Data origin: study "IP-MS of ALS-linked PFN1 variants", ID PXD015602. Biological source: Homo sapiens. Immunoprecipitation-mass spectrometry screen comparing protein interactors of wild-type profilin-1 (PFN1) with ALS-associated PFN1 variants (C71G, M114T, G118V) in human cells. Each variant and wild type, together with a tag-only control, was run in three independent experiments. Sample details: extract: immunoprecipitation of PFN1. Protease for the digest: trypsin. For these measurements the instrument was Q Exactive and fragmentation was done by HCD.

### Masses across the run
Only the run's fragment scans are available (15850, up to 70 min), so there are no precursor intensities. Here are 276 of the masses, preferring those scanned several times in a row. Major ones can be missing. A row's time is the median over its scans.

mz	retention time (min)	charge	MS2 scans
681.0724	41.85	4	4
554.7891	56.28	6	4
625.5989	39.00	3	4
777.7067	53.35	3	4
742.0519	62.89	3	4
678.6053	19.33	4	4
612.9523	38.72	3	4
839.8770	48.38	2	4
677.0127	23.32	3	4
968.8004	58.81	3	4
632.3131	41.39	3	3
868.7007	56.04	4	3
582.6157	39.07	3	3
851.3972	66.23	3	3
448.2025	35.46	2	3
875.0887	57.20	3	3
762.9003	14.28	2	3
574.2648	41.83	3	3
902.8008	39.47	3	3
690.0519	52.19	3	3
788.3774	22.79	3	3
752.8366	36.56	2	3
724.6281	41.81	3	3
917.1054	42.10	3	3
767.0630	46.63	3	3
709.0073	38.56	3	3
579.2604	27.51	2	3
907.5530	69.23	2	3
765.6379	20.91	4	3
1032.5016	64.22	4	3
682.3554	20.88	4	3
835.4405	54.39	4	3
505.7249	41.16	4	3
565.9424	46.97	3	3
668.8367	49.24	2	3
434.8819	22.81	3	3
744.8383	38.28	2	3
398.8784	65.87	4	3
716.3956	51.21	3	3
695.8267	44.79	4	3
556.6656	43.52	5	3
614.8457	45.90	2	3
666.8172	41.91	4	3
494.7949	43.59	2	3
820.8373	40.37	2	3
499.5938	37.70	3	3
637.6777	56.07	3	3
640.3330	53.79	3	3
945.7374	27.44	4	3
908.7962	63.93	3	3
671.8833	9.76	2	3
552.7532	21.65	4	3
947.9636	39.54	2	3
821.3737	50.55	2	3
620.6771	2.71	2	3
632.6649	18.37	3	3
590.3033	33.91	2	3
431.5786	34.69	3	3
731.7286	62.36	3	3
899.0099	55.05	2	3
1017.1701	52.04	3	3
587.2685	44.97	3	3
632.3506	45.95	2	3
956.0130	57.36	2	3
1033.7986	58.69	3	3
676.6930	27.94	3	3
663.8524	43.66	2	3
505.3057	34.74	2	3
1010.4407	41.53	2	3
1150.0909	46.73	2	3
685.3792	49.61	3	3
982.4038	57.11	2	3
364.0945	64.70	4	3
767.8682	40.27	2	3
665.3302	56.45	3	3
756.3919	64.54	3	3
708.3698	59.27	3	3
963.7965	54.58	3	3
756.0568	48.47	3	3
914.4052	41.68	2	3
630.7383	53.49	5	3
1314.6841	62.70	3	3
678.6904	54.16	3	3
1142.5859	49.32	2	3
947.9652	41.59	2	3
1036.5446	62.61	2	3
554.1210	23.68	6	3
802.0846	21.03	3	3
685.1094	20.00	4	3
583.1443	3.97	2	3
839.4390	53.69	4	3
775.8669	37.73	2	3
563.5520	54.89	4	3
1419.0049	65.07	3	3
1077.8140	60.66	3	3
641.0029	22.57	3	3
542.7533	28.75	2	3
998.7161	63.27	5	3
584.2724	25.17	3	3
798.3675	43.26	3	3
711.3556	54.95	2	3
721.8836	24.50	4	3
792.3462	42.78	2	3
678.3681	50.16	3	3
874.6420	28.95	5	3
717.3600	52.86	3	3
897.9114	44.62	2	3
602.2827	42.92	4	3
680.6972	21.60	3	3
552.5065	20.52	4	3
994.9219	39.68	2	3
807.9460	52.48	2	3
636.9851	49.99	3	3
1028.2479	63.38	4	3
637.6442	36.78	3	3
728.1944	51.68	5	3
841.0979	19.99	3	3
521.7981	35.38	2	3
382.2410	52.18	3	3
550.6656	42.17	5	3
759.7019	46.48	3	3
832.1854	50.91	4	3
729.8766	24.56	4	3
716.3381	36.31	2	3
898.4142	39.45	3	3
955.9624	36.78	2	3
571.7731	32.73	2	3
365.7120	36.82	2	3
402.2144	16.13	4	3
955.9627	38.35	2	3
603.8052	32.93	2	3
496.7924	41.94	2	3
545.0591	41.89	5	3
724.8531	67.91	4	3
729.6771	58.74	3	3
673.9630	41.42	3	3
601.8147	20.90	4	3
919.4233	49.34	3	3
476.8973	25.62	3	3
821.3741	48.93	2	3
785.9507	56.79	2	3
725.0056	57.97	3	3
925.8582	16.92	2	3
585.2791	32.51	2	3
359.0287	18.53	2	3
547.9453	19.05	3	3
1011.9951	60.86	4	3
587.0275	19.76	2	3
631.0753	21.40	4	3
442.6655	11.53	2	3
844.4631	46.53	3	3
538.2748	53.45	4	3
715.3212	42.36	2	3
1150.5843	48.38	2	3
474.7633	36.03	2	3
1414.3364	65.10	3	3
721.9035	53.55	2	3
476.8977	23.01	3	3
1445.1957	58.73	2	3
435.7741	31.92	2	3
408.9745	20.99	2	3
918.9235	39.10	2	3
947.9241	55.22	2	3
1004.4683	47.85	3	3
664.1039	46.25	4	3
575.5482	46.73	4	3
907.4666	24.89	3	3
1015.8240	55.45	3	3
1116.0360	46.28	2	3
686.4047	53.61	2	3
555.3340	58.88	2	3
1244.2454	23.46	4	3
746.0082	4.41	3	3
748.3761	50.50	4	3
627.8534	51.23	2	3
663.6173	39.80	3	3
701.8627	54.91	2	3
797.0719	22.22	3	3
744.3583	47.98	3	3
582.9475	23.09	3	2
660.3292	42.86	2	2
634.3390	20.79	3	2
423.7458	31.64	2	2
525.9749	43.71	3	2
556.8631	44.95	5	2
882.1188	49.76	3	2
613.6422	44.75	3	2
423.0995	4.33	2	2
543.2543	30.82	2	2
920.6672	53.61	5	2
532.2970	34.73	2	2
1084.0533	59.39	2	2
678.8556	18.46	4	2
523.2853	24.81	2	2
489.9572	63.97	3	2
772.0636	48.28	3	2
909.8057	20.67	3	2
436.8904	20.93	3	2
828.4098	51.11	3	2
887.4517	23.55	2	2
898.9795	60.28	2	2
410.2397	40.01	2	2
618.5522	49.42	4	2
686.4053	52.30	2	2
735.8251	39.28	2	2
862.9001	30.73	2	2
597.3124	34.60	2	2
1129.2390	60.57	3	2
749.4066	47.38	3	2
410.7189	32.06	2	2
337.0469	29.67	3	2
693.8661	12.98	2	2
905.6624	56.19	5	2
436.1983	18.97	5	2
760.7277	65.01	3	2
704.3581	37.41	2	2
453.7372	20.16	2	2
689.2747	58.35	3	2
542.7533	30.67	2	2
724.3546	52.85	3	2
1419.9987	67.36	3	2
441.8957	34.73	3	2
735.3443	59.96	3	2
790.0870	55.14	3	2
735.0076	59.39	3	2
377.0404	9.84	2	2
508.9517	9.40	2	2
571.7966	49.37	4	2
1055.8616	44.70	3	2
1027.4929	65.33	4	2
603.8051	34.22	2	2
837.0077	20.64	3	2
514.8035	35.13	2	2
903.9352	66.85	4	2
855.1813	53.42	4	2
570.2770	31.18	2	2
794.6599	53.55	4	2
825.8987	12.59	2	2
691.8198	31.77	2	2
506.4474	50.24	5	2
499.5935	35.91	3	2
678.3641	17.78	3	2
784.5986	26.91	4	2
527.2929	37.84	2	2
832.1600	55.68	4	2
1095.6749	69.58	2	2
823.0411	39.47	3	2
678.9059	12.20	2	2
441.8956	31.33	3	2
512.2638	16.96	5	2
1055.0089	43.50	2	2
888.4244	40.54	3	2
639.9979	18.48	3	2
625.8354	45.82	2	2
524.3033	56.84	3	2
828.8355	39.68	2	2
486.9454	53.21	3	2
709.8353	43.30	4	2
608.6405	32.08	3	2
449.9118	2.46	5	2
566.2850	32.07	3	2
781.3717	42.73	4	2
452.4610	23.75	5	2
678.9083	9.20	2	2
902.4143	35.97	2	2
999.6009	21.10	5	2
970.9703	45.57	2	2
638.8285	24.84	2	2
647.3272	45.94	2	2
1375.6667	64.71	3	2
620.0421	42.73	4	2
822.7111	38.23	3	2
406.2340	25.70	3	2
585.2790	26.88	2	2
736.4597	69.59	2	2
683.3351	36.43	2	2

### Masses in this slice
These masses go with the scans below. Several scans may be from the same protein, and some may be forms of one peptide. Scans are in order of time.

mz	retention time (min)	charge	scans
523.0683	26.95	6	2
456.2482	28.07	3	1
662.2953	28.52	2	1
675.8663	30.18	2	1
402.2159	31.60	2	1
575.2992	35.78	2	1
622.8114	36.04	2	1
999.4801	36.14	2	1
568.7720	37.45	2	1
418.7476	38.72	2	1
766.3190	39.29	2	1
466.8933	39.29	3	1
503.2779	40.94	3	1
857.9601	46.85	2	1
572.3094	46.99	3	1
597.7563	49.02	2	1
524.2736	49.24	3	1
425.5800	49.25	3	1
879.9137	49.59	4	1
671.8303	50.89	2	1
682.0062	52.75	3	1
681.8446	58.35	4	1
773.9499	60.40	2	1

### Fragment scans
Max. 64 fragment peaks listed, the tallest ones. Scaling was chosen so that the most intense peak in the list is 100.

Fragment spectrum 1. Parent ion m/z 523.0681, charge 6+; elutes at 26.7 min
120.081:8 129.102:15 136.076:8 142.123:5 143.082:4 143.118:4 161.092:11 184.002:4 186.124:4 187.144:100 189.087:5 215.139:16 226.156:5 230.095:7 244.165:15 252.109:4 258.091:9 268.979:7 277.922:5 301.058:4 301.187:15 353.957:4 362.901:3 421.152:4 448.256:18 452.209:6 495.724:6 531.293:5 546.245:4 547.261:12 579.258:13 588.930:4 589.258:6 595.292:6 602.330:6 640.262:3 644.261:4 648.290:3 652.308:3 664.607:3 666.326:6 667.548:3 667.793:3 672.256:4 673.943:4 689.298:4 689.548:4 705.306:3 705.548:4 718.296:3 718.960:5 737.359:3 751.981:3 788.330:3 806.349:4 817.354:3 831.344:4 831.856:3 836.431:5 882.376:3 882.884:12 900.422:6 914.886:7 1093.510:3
First choice: TLTSGGHAEHEGKPYC[Carbamidomethyl]NHPC[Carbamidomethyl]YAAM[Oxidation]FGPK, probability 0.90
From: Cysteine-rich protein 1 (CRIP1, P50238)
Annotation: 244.165 = y2 | 301.187 = y3 | 448.256 = y4 | 595.292 = y5 | 666.326 = y6 | 737.359 = y7 | 900.422 = y8 | 579.258 = y10++ | 914.886 = y15++ | 215.139 = b2 | 589.258 = b12++ | 129.102 = y1-H2O | 226.156 = y2-H2O | 531.293 = y5-CH4SO | 602.330 = y6-CH4SO | 836.431 = y8-CH4SO | 1093.510 = y10-CH4SO | 547.261 = y10-CH4SO++ | 882.884 = y15-CH4SO++ | 187.144 = a2 | 143.082 = int(AA) | 161.092 = int(TS-CO) | 186.124 = int(GK) | 189.087 = int(TS) | 230.095 = int(PC[Carbamidomethyl]-CO) | 252.109 = int(NH) | 258.091 = int(PC[Carbamidomethyl]) | 421.152 = int(PYC[Carbamidomethyl]) | 672.256 = int(PYC[Carbamidomethyl]NH) | 120.081 = imm. F | 136.076 = imm. Y

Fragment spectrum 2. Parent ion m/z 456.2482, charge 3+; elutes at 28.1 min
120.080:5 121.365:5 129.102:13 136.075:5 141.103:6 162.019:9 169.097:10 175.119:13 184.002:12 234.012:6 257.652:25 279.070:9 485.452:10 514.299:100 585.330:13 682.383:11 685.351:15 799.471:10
First choice: RSSRHQTLPER, probability 0.30
From: ATPase family AAA domain-containing protein 5 (ATAD5, Q96QE3), if the peptide is right
Annotation: 175.119 = y1 | 514.299 = y4 | 257.652 = y4++

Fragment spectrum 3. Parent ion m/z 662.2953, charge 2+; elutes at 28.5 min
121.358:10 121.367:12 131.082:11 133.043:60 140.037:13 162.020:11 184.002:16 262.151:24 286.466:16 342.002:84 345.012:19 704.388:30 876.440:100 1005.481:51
First choice: SAC[Carbamidomethyl]EGDSELLSR, probability 0.90
From: Krev interaction trapped protein 1 (KRIT1, O00522)
Annotation: 262.151 = y2 | 704.388 = y6 | 876.440 = y8 | 1005.481 = y9 | 131.082 = a2 | 133.043 = imm. C(cam)

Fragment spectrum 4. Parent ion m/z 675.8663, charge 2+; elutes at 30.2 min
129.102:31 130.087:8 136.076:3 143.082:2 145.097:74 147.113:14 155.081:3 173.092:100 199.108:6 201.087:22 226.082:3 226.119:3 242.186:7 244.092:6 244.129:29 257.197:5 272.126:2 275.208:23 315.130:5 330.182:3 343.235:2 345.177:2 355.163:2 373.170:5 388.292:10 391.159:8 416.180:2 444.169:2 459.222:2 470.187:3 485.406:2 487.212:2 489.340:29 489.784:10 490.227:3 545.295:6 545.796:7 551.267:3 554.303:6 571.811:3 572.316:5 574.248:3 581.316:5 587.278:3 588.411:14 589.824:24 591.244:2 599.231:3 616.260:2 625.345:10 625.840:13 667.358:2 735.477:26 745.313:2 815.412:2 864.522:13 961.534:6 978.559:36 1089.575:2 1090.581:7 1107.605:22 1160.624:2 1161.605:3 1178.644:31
First choice: TAAENEFVTLKK, probability 0.99
From: Keratin, type II cytoskeletal 6A (KRT6A, P02538) (or a close relative), a common contaminant
Annotation: 147.113 = y1 | 275.208 = y2 | 388.292 = y3 | 489.340 = y4 | 588.411 = y5 | 735.477 = y6 | 864.522 = y7 | 978.559 = y8 | 489.784 = y8++ | 1107.605 = y9 | 554.303 = y9++ | 1178.644 = y10 | 589.824 = y10++ | 625.345 = y11++ | 173.092 = b2 | 244.129 = b3 | 373.170 = b4 | 487.212 = b5 | 616.260 = b6 | 129.102 = y1-H2O | 130.087 = y1-NH3 | 257.197 = y2-H2O | 961.534 = y8-NH3 | 1090.581 = y9-NH3 | 545.295 = y9-H2O++ | 545.796 = y9-NH3++ | 1160.624 = y10-H2O | 1161.605 = y10-NH3 | 581.316 = y10-NH3++ | 155.081 = b2-H2O | 226.119 = b3-H2O | 355.163 = b4-H2O | 470.187 = b5-NH3 | 599.231 = b6-NH3 | 745.313 = b7-H2O | 145.097 = a2 | 345.177 = a4 | 459.222 = a5 | 667.358 = precursor-NH3++ | 143.082 = int(AA) | 201.087 = int(AE) | 226.082 = int(EN-H2O) | 242.186 = int(LK) | 244.092 = int(EN) | 272.126 = int(AAE) | 315.130 = int(AEN) | 343.235 = int(TLK) | 391.159 = int(NEF) | 444.169 = int(AENE) | 490.227 = int(NEFV)

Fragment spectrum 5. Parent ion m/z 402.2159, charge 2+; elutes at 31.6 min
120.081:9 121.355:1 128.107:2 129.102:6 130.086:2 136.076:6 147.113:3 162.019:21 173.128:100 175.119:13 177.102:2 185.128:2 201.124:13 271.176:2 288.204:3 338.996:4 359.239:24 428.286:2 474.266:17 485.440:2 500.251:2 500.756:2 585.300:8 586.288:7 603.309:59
First choice: SLEDALR, probability 0.95
From: MICOS complex subunit MIC60 (IMMT, Q16891)
Annotation: 175.119 = y1 | 288.204 = y2 | 359.239 = y3 | 474.266 = y4 | 603.309 = y5 | 201.124 = b2 | 271.176 = y2-NH3 | 585.300 = y5-H2O | 586.288 = y5-NH3 | 173.128 = a2 | 185.128 = int(AL)

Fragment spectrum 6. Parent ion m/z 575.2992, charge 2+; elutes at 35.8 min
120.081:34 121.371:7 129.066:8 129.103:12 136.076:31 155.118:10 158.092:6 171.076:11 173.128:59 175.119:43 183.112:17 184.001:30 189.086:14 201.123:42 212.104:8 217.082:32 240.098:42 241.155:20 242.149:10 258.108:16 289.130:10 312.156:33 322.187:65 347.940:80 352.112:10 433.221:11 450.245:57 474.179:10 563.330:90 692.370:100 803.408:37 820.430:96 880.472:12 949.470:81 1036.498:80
First choice: LSEQELQFR, probability 0.99
From: MICOS complex subunit MIC60 (IMMT, Q16891)
Annotation: 175.119 = y1 | 322.187 = y2 | 450.245 = y3 | 563.330 = y4 | 692.370 = y5 | 820.430 = y6 | 949.470 = y7 | 1036.498 = y8 | 201.123 = b2 | 158.092 = y1-NH3 | 433.221 = y3-NH3 | 803.408 = y6-NH3 | 183.112 = b2-H2O | 312.156 = b3-H2O | 173.128 = a2 | 189.086 = int(SE-CO) | 217.082 = int(SE) | 240.098 = int(EQ-H2O) | 242.149 = int(LQ) | 258.108 = int(EQ) | 120.081 = imm. F

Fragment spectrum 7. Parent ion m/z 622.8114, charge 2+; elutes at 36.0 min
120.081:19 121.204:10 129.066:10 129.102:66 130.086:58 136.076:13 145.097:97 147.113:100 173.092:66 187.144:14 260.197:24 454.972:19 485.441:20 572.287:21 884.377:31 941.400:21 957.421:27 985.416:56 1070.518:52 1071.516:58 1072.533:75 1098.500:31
Relative to scan 4, the neutral mass is about 106.11 Da lighter. Shared peaks include that scan's b2 and y1. Shifted by that mass, divided by the ion's charge: that scan's y10 to 1072.533 (y9 here), y11++ to 572.287 (y10++ here).
First choice: TAAENEFVTLK, carrying a sodium ion in place of a proton (+21.982 Da) at an undetermined site, probability 0.90
From: Keratin, type II cytoskeletal 6A (KRT6A, P02538) (or a close relative), a common contaminant
Annotation: 147.113 = y1 | 260.197 = y2 | 1072.533 = y9 | 572.287 = y10++ | 173.092 = b2 | 884.377 = b8 | 985.416 = b9 | 1098.500 = b10 | 129.102 = y1-H2O | 130.086 = y1-NH3 | 145.097 = a2 | 1070.518 = a10 | 120.081 = imm. F | 1071.516 = a10 isotope

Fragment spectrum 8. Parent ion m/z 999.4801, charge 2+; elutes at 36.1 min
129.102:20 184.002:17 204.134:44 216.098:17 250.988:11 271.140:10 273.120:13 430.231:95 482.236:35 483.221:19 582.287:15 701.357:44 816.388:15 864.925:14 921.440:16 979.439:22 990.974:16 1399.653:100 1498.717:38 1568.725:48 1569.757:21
First choice: GVNTGAVGSYIYDRDPEGK, probability 0.99
From: Cysteine-rich protein 2 (CRIP2, P52943)
Annotation: 204.134 = y2 | 430.231 = y4 | 701.357 = y6 | 816.388 = y7 | 979.439 = y8 | 1399.653 = y12 | 1498.717 = y13 | 1569.757 = y14 | 921.440 = y17++ | 271.140 = b3 | 1568.725 = b15 | 482.236 = b6-H2O | 483.221 = b6-NH3 | 582.287 = b7-NH3 | 129.102 = a2 | 990.974 = precursor-NH3++ | 216.098 = int(NT) | 273.120 = int(NTG)

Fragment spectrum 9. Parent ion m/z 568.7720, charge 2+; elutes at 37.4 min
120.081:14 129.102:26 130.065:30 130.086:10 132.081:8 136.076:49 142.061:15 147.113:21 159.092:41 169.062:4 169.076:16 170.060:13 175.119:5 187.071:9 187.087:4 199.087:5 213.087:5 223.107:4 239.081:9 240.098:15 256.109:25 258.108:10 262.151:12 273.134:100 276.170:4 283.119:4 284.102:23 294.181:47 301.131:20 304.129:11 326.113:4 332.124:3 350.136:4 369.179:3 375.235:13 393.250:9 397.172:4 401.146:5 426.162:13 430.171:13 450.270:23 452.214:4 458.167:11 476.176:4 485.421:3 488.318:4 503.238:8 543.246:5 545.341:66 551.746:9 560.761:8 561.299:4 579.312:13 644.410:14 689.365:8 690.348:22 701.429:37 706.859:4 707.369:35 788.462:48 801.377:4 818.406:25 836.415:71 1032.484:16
First choice: NWEQEGVFK, probability 0.99
From: Mucin-5B (MUC5B, Q9HC84)
Annotation: 147.113 = y1 | 294.181 = y2 | 393.250 = y3 | 450.270 = y4 | 579.312 = y5 | 707.369 = y6 | 836.415 = y7 | 301.131 = b2 | 430.171 = b3 | 129.102 = y1-H2O | 130.086 = y1-NH3 | 276.170 = y2-H2O | 561.299 = y5-H2O | 689.365 = y6-H2O | 690.348 = y6-NH3 | 818.406 = y7-H2O | 503.238 = y8-NH3++ | 283.119 = b2-H2O | 284.102 = b2-NH3 | 273.134 = a2 | 169.062 = int(EG-H2O) | 187.071 = int(EG) | 240.098 = int(EQ-H2O) | 258.108 = int(EQ) | 120.081 = imm. F | 159.092 = imm. W

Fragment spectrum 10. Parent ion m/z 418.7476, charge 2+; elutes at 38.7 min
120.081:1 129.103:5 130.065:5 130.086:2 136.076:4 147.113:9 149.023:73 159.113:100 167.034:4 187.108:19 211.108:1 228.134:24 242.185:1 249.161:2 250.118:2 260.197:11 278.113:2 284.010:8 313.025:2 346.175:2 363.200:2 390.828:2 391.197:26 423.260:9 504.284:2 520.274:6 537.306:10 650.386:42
First choice: SVLNYLK, probability 0.99
From: Testis-expressed protein 30 (TEX30, Q5JUR7)
Annotation: 147.113 = y1 | 260.197 = y2 | 423.260 = y3 | 537.306 = y4 | 650.386 = y5 | 187.108 = b2 | 129.103 = y1-H2O | 130.086 = y1-NH3 | 242.185 = y2-H2O | 520.274 = y4-NH3 | 159.113 = a2 | 228.134 = int(LN) | 250.118 = int(NY-CO) | 278.113 = int(NY) | 391.197 = int(LNY) | 504.284 = int(LNYL) | 136.076 = imm. Y

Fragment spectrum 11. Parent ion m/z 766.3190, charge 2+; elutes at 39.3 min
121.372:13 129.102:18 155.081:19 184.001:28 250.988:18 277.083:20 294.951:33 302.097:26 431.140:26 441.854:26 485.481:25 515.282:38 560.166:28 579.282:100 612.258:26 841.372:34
First choice: [Acetyl]-SGDEM[Oxidation]IFDPTM[Oxidation]SK, probability 0.90
From: Eukaryotic translation initiation factor 2 subunit 2 (EIF2S2, P20042)
Annotation: 579.282 = y5 | 841.372 = y7 | 302.097 = b3 | 431.140 = b4 | 129.102 = y1-H2O | 515.282 = y5-CH4SO | 560.166 = b5-H2O | 277.083 = int(EM[Oxidation])

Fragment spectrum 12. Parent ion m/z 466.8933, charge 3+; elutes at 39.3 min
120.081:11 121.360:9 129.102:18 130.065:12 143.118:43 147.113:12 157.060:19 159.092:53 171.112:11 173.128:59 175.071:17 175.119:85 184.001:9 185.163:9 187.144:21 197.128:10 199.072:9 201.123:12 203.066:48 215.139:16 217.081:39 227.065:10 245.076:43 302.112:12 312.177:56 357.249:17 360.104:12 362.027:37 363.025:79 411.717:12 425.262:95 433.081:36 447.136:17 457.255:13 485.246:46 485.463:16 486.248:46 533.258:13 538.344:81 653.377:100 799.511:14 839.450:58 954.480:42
First choice: ISDEDWDIIHR, probability 0.99
From: Peroxisomal multifunctional enzyme type 2 (HSD17B4, P51659)
Annotation: 175.119 = y1 | 312.177 = y2 | 425.262 = y3 | 538.344 = y4 | 653.377 = y5 | 839.450 = y6 | 954.480 = y7 | 201.123 = b2 | 411.717 = y6-NH3++ | 533.258 = y8-H2O++ | 173.128 = a2 | 175.071 = int(SD-CO) | 203.066 = int(SD) | 217.081 = int(DE-CO) | 227.065 = int(DE-H2O) | 245.076 = int(DE) | 302.112 = int(DW) | 360.104 = int(DED) | 447.136 = int(SDED) | 159.092 = imm. W

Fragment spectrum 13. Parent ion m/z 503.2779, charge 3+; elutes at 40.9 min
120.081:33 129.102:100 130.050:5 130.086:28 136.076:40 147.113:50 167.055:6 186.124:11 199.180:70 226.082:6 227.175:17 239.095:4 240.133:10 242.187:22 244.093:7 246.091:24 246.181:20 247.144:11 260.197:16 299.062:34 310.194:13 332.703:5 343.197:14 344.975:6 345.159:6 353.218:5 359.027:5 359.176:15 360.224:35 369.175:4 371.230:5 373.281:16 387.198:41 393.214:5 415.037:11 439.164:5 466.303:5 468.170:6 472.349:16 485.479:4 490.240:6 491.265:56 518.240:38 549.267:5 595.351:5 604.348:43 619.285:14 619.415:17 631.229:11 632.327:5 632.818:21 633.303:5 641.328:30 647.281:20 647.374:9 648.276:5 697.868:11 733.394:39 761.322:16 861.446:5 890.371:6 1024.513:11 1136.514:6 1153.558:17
First choice: LLKEYQELMNVK, probability 0.99
From: Keratin, type II cytoskeletal 6A (KRT6A, P02538) (or a close relative), a common contaminant
Annotation: 147.113 = y1 | 246.181 = y2 | 360.224 = y3 | 491.265 = y4 | 604.348 = y5 | 733.394 = y6 | 861.446 = y7 | 1024.513 = y8 | 1153.558 = y9 | 641.328 = y10++ | 697.868 = y11++ | 227.175 = b2 | 647.374 = b5 | 129.102 = y1-H2O | 130.086 = y1-NH3 | 343.197 = y3-NH3 | 632.327 = y10-H2O++ | 632.818 = y10-NH3++ | 466.303 = b4-H2O | 199.180 = a2 | 242.187 = int(LK) | 246.091 = int(MN) | 345.159 = int(MNV) | 353.218 = int(LKE-H2O) | 359.176 = int(LMN) | 371.230 = int(LKE) | 549.267 = int(KEYQ) | 136.076 = imm. Y

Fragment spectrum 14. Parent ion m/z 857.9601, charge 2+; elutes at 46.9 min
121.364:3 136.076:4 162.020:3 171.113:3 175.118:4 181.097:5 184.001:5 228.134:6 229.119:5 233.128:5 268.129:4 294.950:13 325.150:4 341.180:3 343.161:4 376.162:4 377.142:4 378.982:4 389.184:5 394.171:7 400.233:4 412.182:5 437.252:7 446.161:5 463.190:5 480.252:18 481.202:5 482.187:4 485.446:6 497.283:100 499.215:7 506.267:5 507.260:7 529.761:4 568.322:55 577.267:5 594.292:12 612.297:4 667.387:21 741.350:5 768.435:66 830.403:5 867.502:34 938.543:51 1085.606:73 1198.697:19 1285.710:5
First choice: SSGPTSLFAVTVAPPGAR, probability 0.99
From: Heterogeneous nuclear ribonucleoprotein U (HNRNPU, Q00839)
Annotation: 175.118 = y1 | 400.233 = y4 | 497.283 = y5 | 568.322 = y6 | 667.387 = y7 | 768.435 = y8 | 867.502 = y9 | 938.543 = y10 | 1085.606 = y11 | 1198.697 = y12 | 1285.710 = y13 | 480.252 = y5-NH3 | 412.182 = b5-H2O | 499.215 = b6-H2O | 612.297 = b7-H2O | 830.403 = b9-H2O | 171.113 = int(AV) | 343.161 = int(SGPT)

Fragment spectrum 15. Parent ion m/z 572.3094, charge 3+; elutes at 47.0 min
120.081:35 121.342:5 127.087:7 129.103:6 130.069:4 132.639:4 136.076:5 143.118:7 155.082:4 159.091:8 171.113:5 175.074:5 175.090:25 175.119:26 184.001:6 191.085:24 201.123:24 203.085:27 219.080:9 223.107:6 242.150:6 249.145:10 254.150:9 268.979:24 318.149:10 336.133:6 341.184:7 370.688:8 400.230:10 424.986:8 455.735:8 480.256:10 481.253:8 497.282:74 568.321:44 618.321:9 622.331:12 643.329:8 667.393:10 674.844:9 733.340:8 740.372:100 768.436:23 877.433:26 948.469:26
The same neutral mass as scan 14, at another charge and at about the same time. The peaks in common include scan 14's y1, y4, y5, y6, y7 and y8.
First choice: SSGPTSLFAVTVAPPGAR, probability 0.90
From: Heterogeneous nuclear ribonucleoprotein U (HNRNPU, Q00839)
Annotation: 175.119 = y1 | 400.230 = y4 | 497.282 = y5 | 249.145 = y5++ | 568.321 = y6 | 667.393 = y7 | 768.436 = y8 | 175.074 = b2 | 480.256 = y5-NH3 | 120.081 = imm. F

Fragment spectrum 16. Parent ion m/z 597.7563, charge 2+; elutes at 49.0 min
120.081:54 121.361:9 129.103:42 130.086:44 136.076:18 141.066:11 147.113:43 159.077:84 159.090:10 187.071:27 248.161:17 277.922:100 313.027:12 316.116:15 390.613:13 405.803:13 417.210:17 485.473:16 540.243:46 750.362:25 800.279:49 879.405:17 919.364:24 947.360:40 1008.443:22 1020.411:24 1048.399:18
First choice: DAEEW[Dioxidation]FHTK, probability 0.35
From: Keratin, type I cytoskeletal 13 (KRT13, P13646) (or a close relative), a common contaminant, if the peptide is right
Annotation: 147.113 = y1 | 248.161 = y2 | 750.362 = y5 | 879.405 = y6 | 1008.443 = y7 | 540.243 = y8++ | 187.071 = b2 | 316.116 = b3 | 947.360 = b7 | 1048.399 = b8 | 129.103 = y1-H2O | 130.086 = y1-NH3 | 159.077 = a2 | 919.364 = a7 | 1020.411 = a8 | 120.081 = imm. F | 159.090 = imm. W

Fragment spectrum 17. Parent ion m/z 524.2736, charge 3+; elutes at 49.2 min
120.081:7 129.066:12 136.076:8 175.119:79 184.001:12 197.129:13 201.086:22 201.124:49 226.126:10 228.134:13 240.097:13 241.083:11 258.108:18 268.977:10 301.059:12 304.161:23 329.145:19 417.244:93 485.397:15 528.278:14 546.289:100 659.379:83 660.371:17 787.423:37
First choice: GGLQEVAEQLELER, probability 0.99
From: CCR4-NOT transcription complex subunit 7 (CNOT7, Q9UIV1)
Annotation: 175.119 = y1 | 304.161 = y2 | 417.244 = y3 | 546.289 = y4 | 659.379 = y5 | 787.423 = y6 | 228.134 = b3 | 528.278 = y4-H2O | 201.086 = int(AE) | 240.097 = int(QE-H2O) | 258.108 = int(QE) | 329.145 = int(AEQ)

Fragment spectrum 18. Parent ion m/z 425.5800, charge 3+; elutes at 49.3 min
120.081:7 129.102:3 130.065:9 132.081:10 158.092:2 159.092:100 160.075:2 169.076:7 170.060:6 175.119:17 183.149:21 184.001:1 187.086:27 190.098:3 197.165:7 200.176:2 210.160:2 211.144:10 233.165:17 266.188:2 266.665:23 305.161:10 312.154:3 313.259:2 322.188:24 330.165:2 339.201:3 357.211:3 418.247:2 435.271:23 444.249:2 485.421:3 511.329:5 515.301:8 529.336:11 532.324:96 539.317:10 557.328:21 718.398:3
First choice: KVESLWPIFR, probability 0.99
From: Protein BUD31 homolog (BUD31, P41223)
Annotation: 175.119 = y1 | 322.188 = y2 | 435.271 = y3 | 532.324 = y4 | 266.665 = y4++ | 718.398 = y5 | 357.211 = b3 | 444.249 = b4 | 557.328 = b5 | 158.092 = y1-NH3 | 305.161 = y2-NH3 | 418.247 = y3-NH3 | 515.301 = y4-NH3 | 210.160 = b2-H2O | 211.144 = b2-NH3 | 339.201 = b3-H2O | 539.317 = b5-H2O | 200.176 = a2 | 529.336 = a5 | 312.154 = int(ESL-H2O) | 330.165 = int(ESL) | 120.081 = imm. F | 159.092 = imm. W

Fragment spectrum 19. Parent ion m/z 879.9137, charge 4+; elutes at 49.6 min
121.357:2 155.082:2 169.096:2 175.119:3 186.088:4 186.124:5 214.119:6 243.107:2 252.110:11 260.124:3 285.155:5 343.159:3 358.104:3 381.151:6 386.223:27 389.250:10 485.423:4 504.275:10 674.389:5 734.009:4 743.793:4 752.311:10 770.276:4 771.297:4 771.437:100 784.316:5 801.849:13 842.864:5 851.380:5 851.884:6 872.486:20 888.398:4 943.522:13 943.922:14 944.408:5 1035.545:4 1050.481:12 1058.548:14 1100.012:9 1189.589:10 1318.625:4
First choice: NHEEEMKEFSNQVVGQVNVEMDATPGIDLTR, probability 0.99
From: Keratin, type I cytoskeletal 13 (KRT13, P13646) (or a close relative), a common contaminant
Annotation: 175.119 = y1 | 389.250 = y3 | 504.275 = y4 | 674.389 = y6 | 771.437 = y7 | 386.223 = y7++ | 872.486 = y8 | 943.522 = y9 | 1058.548 = y10 | 1189.589 = y11 | 1318.625 = y12 | 252.110 = b2 | 381.151 = b3 | 770.276 = b6 | 752.311 = b12++ | 801.849 = b13++ | 851.380 = b14++ | 943.922 = b16++ | 1050.481 = b18++ | 1100.012 = b19++ | 186.124 = y3-H2O++ | 743.793 = b12-NH3++ | 842.864 = b14-NH3++ | 155.082 = int(PG) | 186.088 = int(GQ) | 214.119 = int(VN) | 243.107 = int(NQ) | 285.155 = int(VGQ) | 343.159 = int(NVE) | 851.884 = b14++ isotope

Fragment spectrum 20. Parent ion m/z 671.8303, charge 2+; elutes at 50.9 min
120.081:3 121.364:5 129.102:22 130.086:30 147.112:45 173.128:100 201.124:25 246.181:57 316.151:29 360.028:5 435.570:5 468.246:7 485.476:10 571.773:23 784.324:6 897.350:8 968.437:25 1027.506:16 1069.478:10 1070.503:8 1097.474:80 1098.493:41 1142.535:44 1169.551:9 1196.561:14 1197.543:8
First choice: LSC[Carbamidomethyl]SDIHFHVK, probability 0.35
From: Olfactory receptor 1A1 (OR1A1, Q9P1Q5), if the peptide is right
Annotation: 147.112 = y1 | 246.181 = y2 | 1142.535 = y9 | 571.773 = y9++ | 201.124 = b2 | 1097.474 = b9 | 1196.561 = b10 | 129.102 = y1-H2O | 130.086 = y1-NH3 | 173.128 = a2 | 316.151 = int(SDI) | 120.081 = imm. F

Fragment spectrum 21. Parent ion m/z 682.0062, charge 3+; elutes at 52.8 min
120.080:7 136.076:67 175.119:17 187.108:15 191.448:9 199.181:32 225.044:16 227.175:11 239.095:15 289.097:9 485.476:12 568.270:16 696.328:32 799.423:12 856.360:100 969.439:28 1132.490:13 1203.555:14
First choice: ILLDDTGLAYIC[Carbamidomethyl]QTYER, probability 0.99
From: CCR4-NOT transcription complex subunit 9 (CNOT9, Q92600)
Annotation: 175.119 = y1 | 568.270 = y4 | 696.328 = y5 | 856.360 = y6 | 969.439 = y7 | 1132.490 = y8 | 1203.555 = y9 | 227.175 = b2 | 199.181 = a2 | 289.097 = int(C[Carbamidomethyl]Q) | 136.076 = imm. Y

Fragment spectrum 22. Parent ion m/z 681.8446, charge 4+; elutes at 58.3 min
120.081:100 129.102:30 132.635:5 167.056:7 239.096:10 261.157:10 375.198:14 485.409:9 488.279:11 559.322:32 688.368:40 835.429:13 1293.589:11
First choice: EGFLKGEDGEMVKLENLFEALNNK, probability 0.90
From: Caspase-14 (CASP14, P31944), a common contaminant
Annotation: 261.157 = y2 | 375.198 = y3 | 488.279 = y4 | 559.322 = y5 | 688.368 = y6 | 835.429 = y7 | 129.102 = y1-H2O | 120.081 = imm. F

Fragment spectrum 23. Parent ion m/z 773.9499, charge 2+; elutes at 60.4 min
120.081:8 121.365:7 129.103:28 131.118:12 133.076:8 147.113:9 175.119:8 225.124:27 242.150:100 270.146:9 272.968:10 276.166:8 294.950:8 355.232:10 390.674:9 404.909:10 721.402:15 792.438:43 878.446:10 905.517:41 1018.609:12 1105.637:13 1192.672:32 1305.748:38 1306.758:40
First choice: IQLSSLIAAFQVTR, probability 0.99
From: Replication factor C subunit 5 (RFC5, P40937)
Annotation: 175.119 = y1 | 276.166 = y2 | 721.402 = y6 | 792.438 = y7 | 905.517 = y8 | 1018.609 = y9 | 1105.637 = y10 | 1192.672 = y11 | 1305.748 = y12 | 242.150 = b2 | 355.232 = b3 | 225.124 = b2-NH3 | 120.081 = imm. F | 1306.758 = y12 isotope

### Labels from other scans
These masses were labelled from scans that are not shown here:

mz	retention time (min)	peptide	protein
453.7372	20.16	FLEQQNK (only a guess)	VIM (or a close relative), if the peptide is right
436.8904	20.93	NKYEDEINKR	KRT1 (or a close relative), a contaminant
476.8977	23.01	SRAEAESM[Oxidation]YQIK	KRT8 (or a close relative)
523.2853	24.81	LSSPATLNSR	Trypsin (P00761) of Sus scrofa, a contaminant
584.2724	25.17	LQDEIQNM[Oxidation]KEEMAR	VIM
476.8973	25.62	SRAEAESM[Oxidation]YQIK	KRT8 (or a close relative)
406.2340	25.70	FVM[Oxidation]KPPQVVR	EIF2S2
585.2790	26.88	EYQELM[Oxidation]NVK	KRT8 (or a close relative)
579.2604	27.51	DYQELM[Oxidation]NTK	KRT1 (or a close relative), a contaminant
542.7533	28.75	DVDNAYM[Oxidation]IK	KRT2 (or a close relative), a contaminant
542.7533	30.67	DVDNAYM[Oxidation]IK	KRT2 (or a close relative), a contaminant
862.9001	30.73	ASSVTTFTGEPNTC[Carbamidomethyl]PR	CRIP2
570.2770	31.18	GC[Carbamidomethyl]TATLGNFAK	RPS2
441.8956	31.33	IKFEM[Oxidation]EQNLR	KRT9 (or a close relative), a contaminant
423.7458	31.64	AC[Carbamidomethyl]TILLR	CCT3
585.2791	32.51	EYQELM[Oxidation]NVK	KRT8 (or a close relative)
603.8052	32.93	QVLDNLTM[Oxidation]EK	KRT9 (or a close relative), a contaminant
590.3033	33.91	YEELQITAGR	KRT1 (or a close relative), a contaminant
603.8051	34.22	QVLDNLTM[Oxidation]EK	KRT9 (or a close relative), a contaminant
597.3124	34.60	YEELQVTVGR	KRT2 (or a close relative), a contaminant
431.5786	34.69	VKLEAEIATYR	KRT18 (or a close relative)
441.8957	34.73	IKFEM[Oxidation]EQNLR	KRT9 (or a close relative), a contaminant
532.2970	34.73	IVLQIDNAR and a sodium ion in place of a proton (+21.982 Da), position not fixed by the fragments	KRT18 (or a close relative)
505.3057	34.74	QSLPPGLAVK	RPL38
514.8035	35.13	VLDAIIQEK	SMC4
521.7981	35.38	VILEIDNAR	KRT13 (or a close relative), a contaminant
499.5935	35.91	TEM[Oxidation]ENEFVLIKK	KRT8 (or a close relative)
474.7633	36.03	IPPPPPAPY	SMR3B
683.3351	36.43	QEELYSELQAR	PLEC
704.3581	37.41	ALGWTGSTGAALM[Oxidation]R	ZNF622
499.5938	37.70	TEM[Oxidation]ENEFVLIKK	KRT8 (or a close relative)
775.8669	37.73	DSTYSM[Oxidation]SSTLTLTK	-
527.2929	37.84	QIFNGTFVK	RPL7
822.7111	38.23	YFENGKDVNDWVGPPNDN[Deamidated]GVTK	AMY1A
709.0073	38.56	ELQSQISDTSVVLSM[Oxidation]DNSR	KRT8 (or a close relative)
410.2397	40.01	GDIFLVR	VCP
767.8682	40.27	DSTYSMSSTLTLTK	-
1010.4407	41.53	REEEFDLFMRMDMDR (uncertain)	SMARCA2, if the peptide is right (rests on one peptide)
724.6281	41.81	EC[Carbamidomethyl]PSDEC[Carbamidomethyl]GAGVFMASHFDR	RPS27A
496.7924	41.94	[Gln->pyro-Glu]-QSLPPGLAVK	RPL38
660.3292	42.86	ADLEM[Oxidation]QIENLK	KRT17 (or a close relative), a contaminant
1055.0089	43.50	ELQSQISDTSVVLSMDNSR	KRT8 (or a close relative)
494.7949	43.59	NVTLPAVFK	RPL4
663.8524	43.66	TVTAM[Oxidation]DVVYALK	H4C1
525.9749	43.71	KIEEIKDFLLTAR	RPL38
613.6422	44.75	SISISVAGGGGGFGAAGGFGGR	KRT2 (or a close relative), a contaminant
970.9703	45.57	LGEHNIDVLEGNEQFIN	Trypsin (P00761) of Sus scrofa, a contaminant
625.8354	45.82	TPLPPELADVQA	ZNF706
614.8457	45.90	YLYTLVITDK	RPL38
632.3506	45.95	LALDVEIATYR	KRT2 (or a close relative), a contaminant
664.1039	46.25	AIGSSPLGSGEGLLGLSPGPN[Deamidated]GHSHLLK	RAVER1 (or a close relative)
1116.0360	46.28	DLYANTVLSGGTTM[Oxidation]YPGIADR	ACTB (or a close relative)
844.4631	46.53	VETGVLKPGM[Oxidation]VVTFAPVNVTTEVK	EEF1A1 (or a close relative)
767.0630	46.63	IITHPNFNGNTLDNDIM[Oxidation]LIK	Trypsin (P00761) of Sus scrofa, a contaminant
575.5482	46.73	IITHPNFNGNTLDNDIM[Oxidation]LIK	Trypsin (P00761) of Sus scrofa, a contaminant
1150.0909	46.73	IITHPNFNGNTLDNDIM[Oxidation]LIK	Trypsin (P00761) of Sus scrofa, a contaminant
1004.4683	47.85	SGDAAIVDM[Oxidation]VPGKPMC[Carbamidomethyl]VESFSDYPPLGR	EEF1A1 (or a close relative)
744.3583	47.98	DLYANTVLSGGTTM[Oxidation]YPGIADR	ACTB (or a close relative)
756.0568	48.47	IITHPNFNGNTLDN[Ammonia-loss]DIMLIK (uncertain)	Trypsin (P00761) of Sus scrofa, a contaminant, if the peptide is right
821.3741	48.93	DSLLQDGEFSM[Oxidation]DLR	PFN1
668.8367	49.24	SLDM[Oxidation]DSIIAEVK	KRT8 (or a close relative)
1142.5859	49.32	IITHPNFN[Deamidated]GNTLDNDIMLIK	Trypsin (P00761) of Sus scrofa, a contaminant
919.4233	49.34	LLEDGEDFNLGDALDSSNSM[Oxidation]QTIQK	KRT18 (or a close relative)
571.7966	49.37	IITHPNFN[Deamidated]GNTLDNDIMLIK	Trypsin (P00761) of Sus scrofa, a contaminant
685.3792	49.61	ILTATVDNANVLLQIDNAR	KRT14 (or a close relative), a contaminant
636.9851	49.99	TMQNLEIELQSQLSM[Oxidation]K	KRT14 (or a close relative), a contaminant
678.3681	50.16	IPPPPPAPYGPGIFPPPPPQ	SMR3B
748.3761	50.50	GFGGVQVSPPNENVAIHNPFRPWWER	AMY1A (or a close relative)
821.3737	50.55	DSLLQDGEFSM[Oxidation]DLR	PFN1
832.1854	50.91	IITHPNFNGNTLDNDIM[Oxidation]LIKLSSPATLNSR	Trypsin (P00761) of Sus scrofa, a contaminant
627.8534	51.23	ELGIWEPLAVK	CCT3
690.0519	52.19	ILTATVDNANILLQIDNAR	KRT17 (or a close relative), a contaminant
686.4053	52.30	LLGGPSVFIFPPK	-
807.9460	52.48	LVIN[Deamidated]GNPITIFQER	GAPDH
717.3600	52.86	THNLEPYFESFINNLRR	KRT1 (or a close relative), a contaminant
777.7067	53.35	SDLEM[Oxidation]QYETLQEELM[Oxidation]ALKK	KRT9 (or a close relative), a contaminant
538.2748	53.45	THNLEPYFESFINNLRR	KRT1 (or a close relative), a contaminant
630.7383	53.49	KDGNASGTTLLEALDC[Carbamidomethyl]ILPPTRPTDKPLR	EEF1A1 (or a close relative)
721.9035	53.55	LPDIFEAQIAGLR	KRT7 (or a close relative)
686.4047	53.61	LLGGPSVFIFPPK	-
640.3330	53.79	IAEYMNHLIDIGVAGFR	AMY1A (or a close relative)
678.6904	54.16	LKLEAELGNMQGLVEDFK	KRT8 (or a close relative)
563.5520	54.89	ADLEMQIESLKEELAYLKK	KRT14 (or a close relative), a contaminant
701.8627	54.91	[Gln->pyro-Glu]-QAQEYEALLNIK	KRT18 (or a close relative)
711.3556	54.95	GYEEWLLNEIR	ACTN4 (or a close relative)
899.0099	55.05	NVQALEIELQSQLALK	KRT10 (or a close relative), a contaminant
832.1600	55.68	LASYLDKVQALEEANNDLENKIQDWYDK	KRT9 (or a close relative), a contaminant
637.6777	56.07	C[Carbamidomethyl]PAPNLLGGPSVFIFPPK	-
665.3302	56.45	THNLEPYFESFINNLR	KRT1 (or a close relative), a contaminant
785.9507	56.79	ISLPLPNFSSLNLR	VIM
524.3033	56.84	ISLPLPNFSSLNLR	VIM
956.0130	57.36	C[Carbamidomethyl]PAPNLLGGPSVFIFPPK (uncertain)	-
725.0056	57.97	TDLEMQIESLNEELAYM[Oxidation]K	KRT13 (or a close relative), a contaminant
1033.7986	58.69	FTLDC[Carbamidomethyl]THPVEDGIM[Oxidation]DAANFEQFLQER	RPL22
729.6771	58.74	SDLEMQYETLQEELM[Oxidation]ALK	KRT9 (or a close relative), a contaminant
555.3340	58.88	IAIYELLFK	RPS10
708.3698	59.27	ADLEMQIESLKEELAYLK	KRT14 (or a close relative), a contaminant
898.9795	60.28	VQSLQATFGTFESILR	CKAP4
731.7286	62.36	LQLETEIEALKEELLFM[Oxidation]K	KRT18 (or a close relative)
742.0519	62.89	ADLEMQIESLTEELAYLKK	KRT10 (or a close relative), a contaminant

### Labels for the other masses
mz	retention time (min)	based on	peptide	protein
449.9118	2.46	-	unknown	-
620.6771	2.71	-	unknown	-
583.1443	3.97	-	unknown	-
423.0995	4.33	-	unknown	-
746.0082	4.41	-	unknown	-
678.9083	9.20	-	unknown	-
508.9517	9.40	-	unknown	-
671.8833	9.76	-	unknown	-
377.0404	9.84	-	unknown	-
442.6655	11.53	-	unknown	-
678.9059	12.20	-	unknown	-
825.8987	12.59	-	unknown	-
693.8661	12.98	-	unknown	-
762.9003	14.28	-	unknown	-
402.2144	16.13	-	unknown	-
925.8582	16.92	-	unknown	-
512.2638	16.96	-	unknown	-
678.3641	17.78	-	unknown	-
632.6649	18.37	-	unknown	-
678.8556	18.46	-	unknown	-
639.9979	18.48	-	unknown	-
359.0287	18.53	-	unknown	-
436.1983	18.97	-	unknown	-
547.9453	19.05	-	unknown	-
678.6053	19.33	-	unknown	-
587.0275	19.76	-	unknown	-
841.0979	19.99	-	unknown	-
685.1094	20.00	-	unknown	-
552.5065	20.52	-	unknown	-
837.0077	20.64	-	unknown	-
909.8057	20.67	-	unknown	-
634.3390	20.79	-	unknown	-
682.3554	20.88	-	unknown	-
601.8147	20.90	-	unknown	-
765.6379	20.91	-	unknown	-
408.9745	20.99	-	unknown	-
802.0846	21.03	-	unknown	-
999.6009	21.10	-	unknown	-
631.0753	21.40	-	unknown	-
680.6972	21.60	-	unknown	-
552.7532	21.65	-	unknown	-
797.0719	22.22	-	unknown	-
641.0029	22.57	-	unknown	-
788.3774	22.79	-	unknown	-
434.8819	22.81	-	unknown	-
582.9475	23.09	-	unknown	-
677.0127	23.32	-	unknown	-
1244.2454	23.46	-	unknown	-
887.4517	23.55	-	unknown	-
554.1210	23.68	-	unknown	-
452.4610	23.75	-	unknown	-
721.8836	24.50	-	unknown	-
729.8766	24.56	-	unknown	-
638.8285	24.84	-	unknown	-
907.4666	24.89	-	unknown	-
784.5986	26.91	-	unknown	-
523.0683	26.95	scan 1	TLTSGGHAEHEGKPYC[Carbamidomethyl]NHPC[Carbamidomethyl]YAAM[Oxidation]FGPK	CRIP1
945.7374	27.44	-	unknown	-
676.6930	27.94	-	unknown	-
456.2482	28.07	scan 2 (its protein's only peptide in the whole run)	RSSRHQTLPER (only a guess)	ATAD5, if the peptide is right (rests on one peptide)
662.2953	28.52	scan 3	SAC[Carbamidomethyl]EGDSELLSR	KRIT1
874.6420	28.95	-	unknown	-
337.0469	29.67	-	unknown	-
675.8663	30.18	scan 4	TAAENEFVTLKK	KRT6A (or a close relative), a contaminant
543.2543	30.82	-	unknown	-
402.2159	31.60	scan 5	SLEDALR	IMMT
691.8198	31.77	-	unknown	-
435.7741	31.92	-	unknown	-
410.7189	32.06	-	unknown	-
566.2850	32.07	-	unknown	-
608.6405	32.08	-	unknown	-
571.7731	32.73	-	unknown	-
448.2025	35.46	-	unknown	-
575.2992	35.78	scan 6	LSEQELQFR	IMMT
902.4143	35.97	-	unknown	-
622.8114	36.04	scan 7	TAAENEFVTLK with a sodium ion in place of a proton (+21.982 Da) (unlocalised)	KRT6A (or a close relative), a contaminant
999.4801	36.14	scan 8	GVNTGAVGSYIYDRDPEGK	CRIP2
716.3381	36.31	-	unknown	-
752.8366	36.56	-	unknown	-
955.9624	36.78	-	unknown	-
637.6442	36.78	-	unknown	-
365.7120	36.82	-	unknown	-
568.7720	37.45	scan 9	NWEQEGVFK	MUC5B
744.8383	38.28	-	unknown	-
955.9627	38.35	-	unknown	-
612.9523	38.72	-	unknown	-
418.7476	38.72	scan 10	SVLNYLK	TEX30
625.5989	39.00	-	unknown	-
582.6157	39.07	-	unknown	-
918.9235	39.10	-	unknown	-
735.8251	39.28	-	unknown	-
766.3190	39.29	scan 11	[Acetyl]-SGDEM[Oxidation]IFDPTM[Oxidation]SK	EIF2S2
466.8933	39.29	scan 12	ISDEDWDIIHR	HSD17B4
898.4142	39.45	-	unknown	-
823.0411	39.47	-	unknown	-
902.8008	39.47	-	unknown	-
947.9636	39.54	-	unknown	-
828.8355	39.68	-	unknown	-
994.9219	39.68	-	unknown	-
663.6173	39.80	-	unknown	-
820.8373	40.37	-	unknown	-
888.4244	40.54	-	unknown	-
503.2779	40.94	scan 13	LLKEYQELMNVK	KRT6A (or a close relative), a contaminant
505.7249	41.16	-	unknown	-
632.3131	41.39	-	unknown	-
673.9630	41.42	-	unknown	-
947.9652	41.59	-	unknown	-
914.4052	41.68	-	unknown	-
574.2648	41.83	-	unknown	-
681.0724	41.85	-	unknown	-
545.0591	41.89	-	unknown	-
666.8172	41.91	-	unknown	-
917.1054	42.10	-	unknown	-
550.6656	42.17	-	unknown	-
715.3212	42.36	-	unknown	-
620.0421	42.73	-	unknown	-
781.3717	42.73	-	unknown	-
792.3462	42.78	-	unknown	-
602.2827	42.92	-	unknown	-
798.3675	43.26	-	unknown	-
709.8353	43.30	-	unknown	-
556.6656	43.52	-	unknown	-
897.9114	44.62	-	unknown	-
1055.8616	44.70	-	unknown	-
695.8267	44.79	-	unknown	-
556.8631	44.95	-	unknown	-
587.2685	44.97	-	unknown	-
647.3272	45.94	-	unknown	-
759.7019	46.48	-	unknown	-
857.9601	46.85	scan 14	SSGPTSLFAVTVAPPGAR	HNRNPU
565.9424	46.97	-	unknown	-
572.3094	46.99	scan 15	SSGPTSLFAVTVAPPGAR	HNRNPU
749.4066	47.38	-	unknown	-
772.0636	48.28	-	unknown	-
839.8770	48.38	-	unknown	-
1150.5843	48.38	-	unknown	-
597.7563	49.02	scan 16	DAEEW[Dioxidation]FHTK (only a guess)	KRT13 (or a close relative), a contaminant, if the peptide is right
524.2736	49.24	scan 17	GGLQEVAEQLELER	CNOT7
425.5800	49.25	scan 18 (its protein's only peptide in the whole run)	KVESLWPIFR	BUD31 (rests on one peptide)
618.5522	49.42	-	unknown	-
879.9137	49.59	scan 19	NHEEEMKEFSNQVVGQVNVEMDATPGIDLTR	KRT13 (or a close relative), a contaminant
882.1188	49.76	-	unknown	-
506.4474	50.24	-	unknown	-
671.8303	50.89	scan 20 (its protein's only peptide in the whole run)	LSC[Carbamidomethyl]SDIHFHVK (only a guess)	OR1A1, if the peptide is right (rests on one peptide)
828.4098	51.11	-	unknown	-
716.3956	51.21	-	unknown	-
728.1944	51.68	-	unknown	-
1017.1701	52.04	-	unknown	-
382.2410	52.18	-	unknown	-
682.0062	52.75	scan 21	ILLDDTGLAYIC[Carbamidomethyl]QTYER	CNOT9
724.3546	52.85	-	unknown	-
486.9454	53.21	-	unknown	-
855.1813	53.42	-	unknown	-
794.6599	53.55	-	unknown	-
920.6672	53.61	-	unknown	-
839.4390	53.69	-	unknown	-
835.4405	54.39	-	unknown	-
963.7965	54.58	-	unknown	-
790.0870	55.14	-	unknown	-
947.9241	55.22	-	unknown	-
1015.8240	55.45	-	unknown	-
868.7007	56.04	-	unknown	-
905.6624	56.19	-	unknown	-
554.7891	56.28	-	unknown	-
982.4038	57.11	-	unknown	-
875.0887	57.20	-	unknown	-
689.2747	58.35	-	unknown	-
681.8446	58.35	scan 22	EGFLKGEDGEMVKLENLFEALNNK	CASP14, a contaminant
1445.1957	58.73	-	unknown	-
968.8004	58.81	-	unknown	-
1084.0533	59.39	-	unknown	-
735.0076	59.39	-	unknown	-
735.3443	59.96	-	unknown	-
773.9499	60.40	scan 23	IQLSSLIAAFQVTR	RFC5
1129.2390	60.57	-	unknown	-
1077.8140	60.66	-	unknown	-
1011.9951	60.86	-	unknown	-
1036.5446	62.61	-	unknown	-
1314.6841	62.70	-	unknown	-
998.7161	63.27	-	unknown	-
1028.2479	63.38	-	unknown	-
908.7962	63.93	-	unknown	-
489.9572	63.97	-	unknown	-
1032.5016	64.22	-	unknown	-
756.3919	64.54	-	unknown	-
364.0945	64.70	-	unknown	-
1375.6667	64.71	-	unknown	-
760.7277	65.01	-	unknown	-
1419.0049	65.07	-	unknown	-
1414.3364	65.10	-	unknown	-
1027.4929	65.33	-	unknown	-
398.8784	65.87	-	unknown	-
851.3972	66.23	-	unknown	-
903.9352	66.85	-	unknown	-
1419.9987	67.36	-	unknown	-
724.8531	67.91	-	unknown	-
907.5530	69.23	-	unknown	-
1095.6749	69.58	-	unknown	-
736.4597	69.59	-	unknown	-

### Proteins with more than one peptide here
- Scans 4, 7 and 13: 3 peptides of Keratin, type II cytoskeletal 6A (KRT6A, P02538), a common contaminant. These scans cover residues 261-272 and 444-455 of its 564 residues. Each could also come from a close relative.
- Scans 5 and 6: 2 peptides of MICOS complex subunit MIC60 (IMMT, Q16891). These scans cover residues 223-229 and 517-525 of its 758 residues.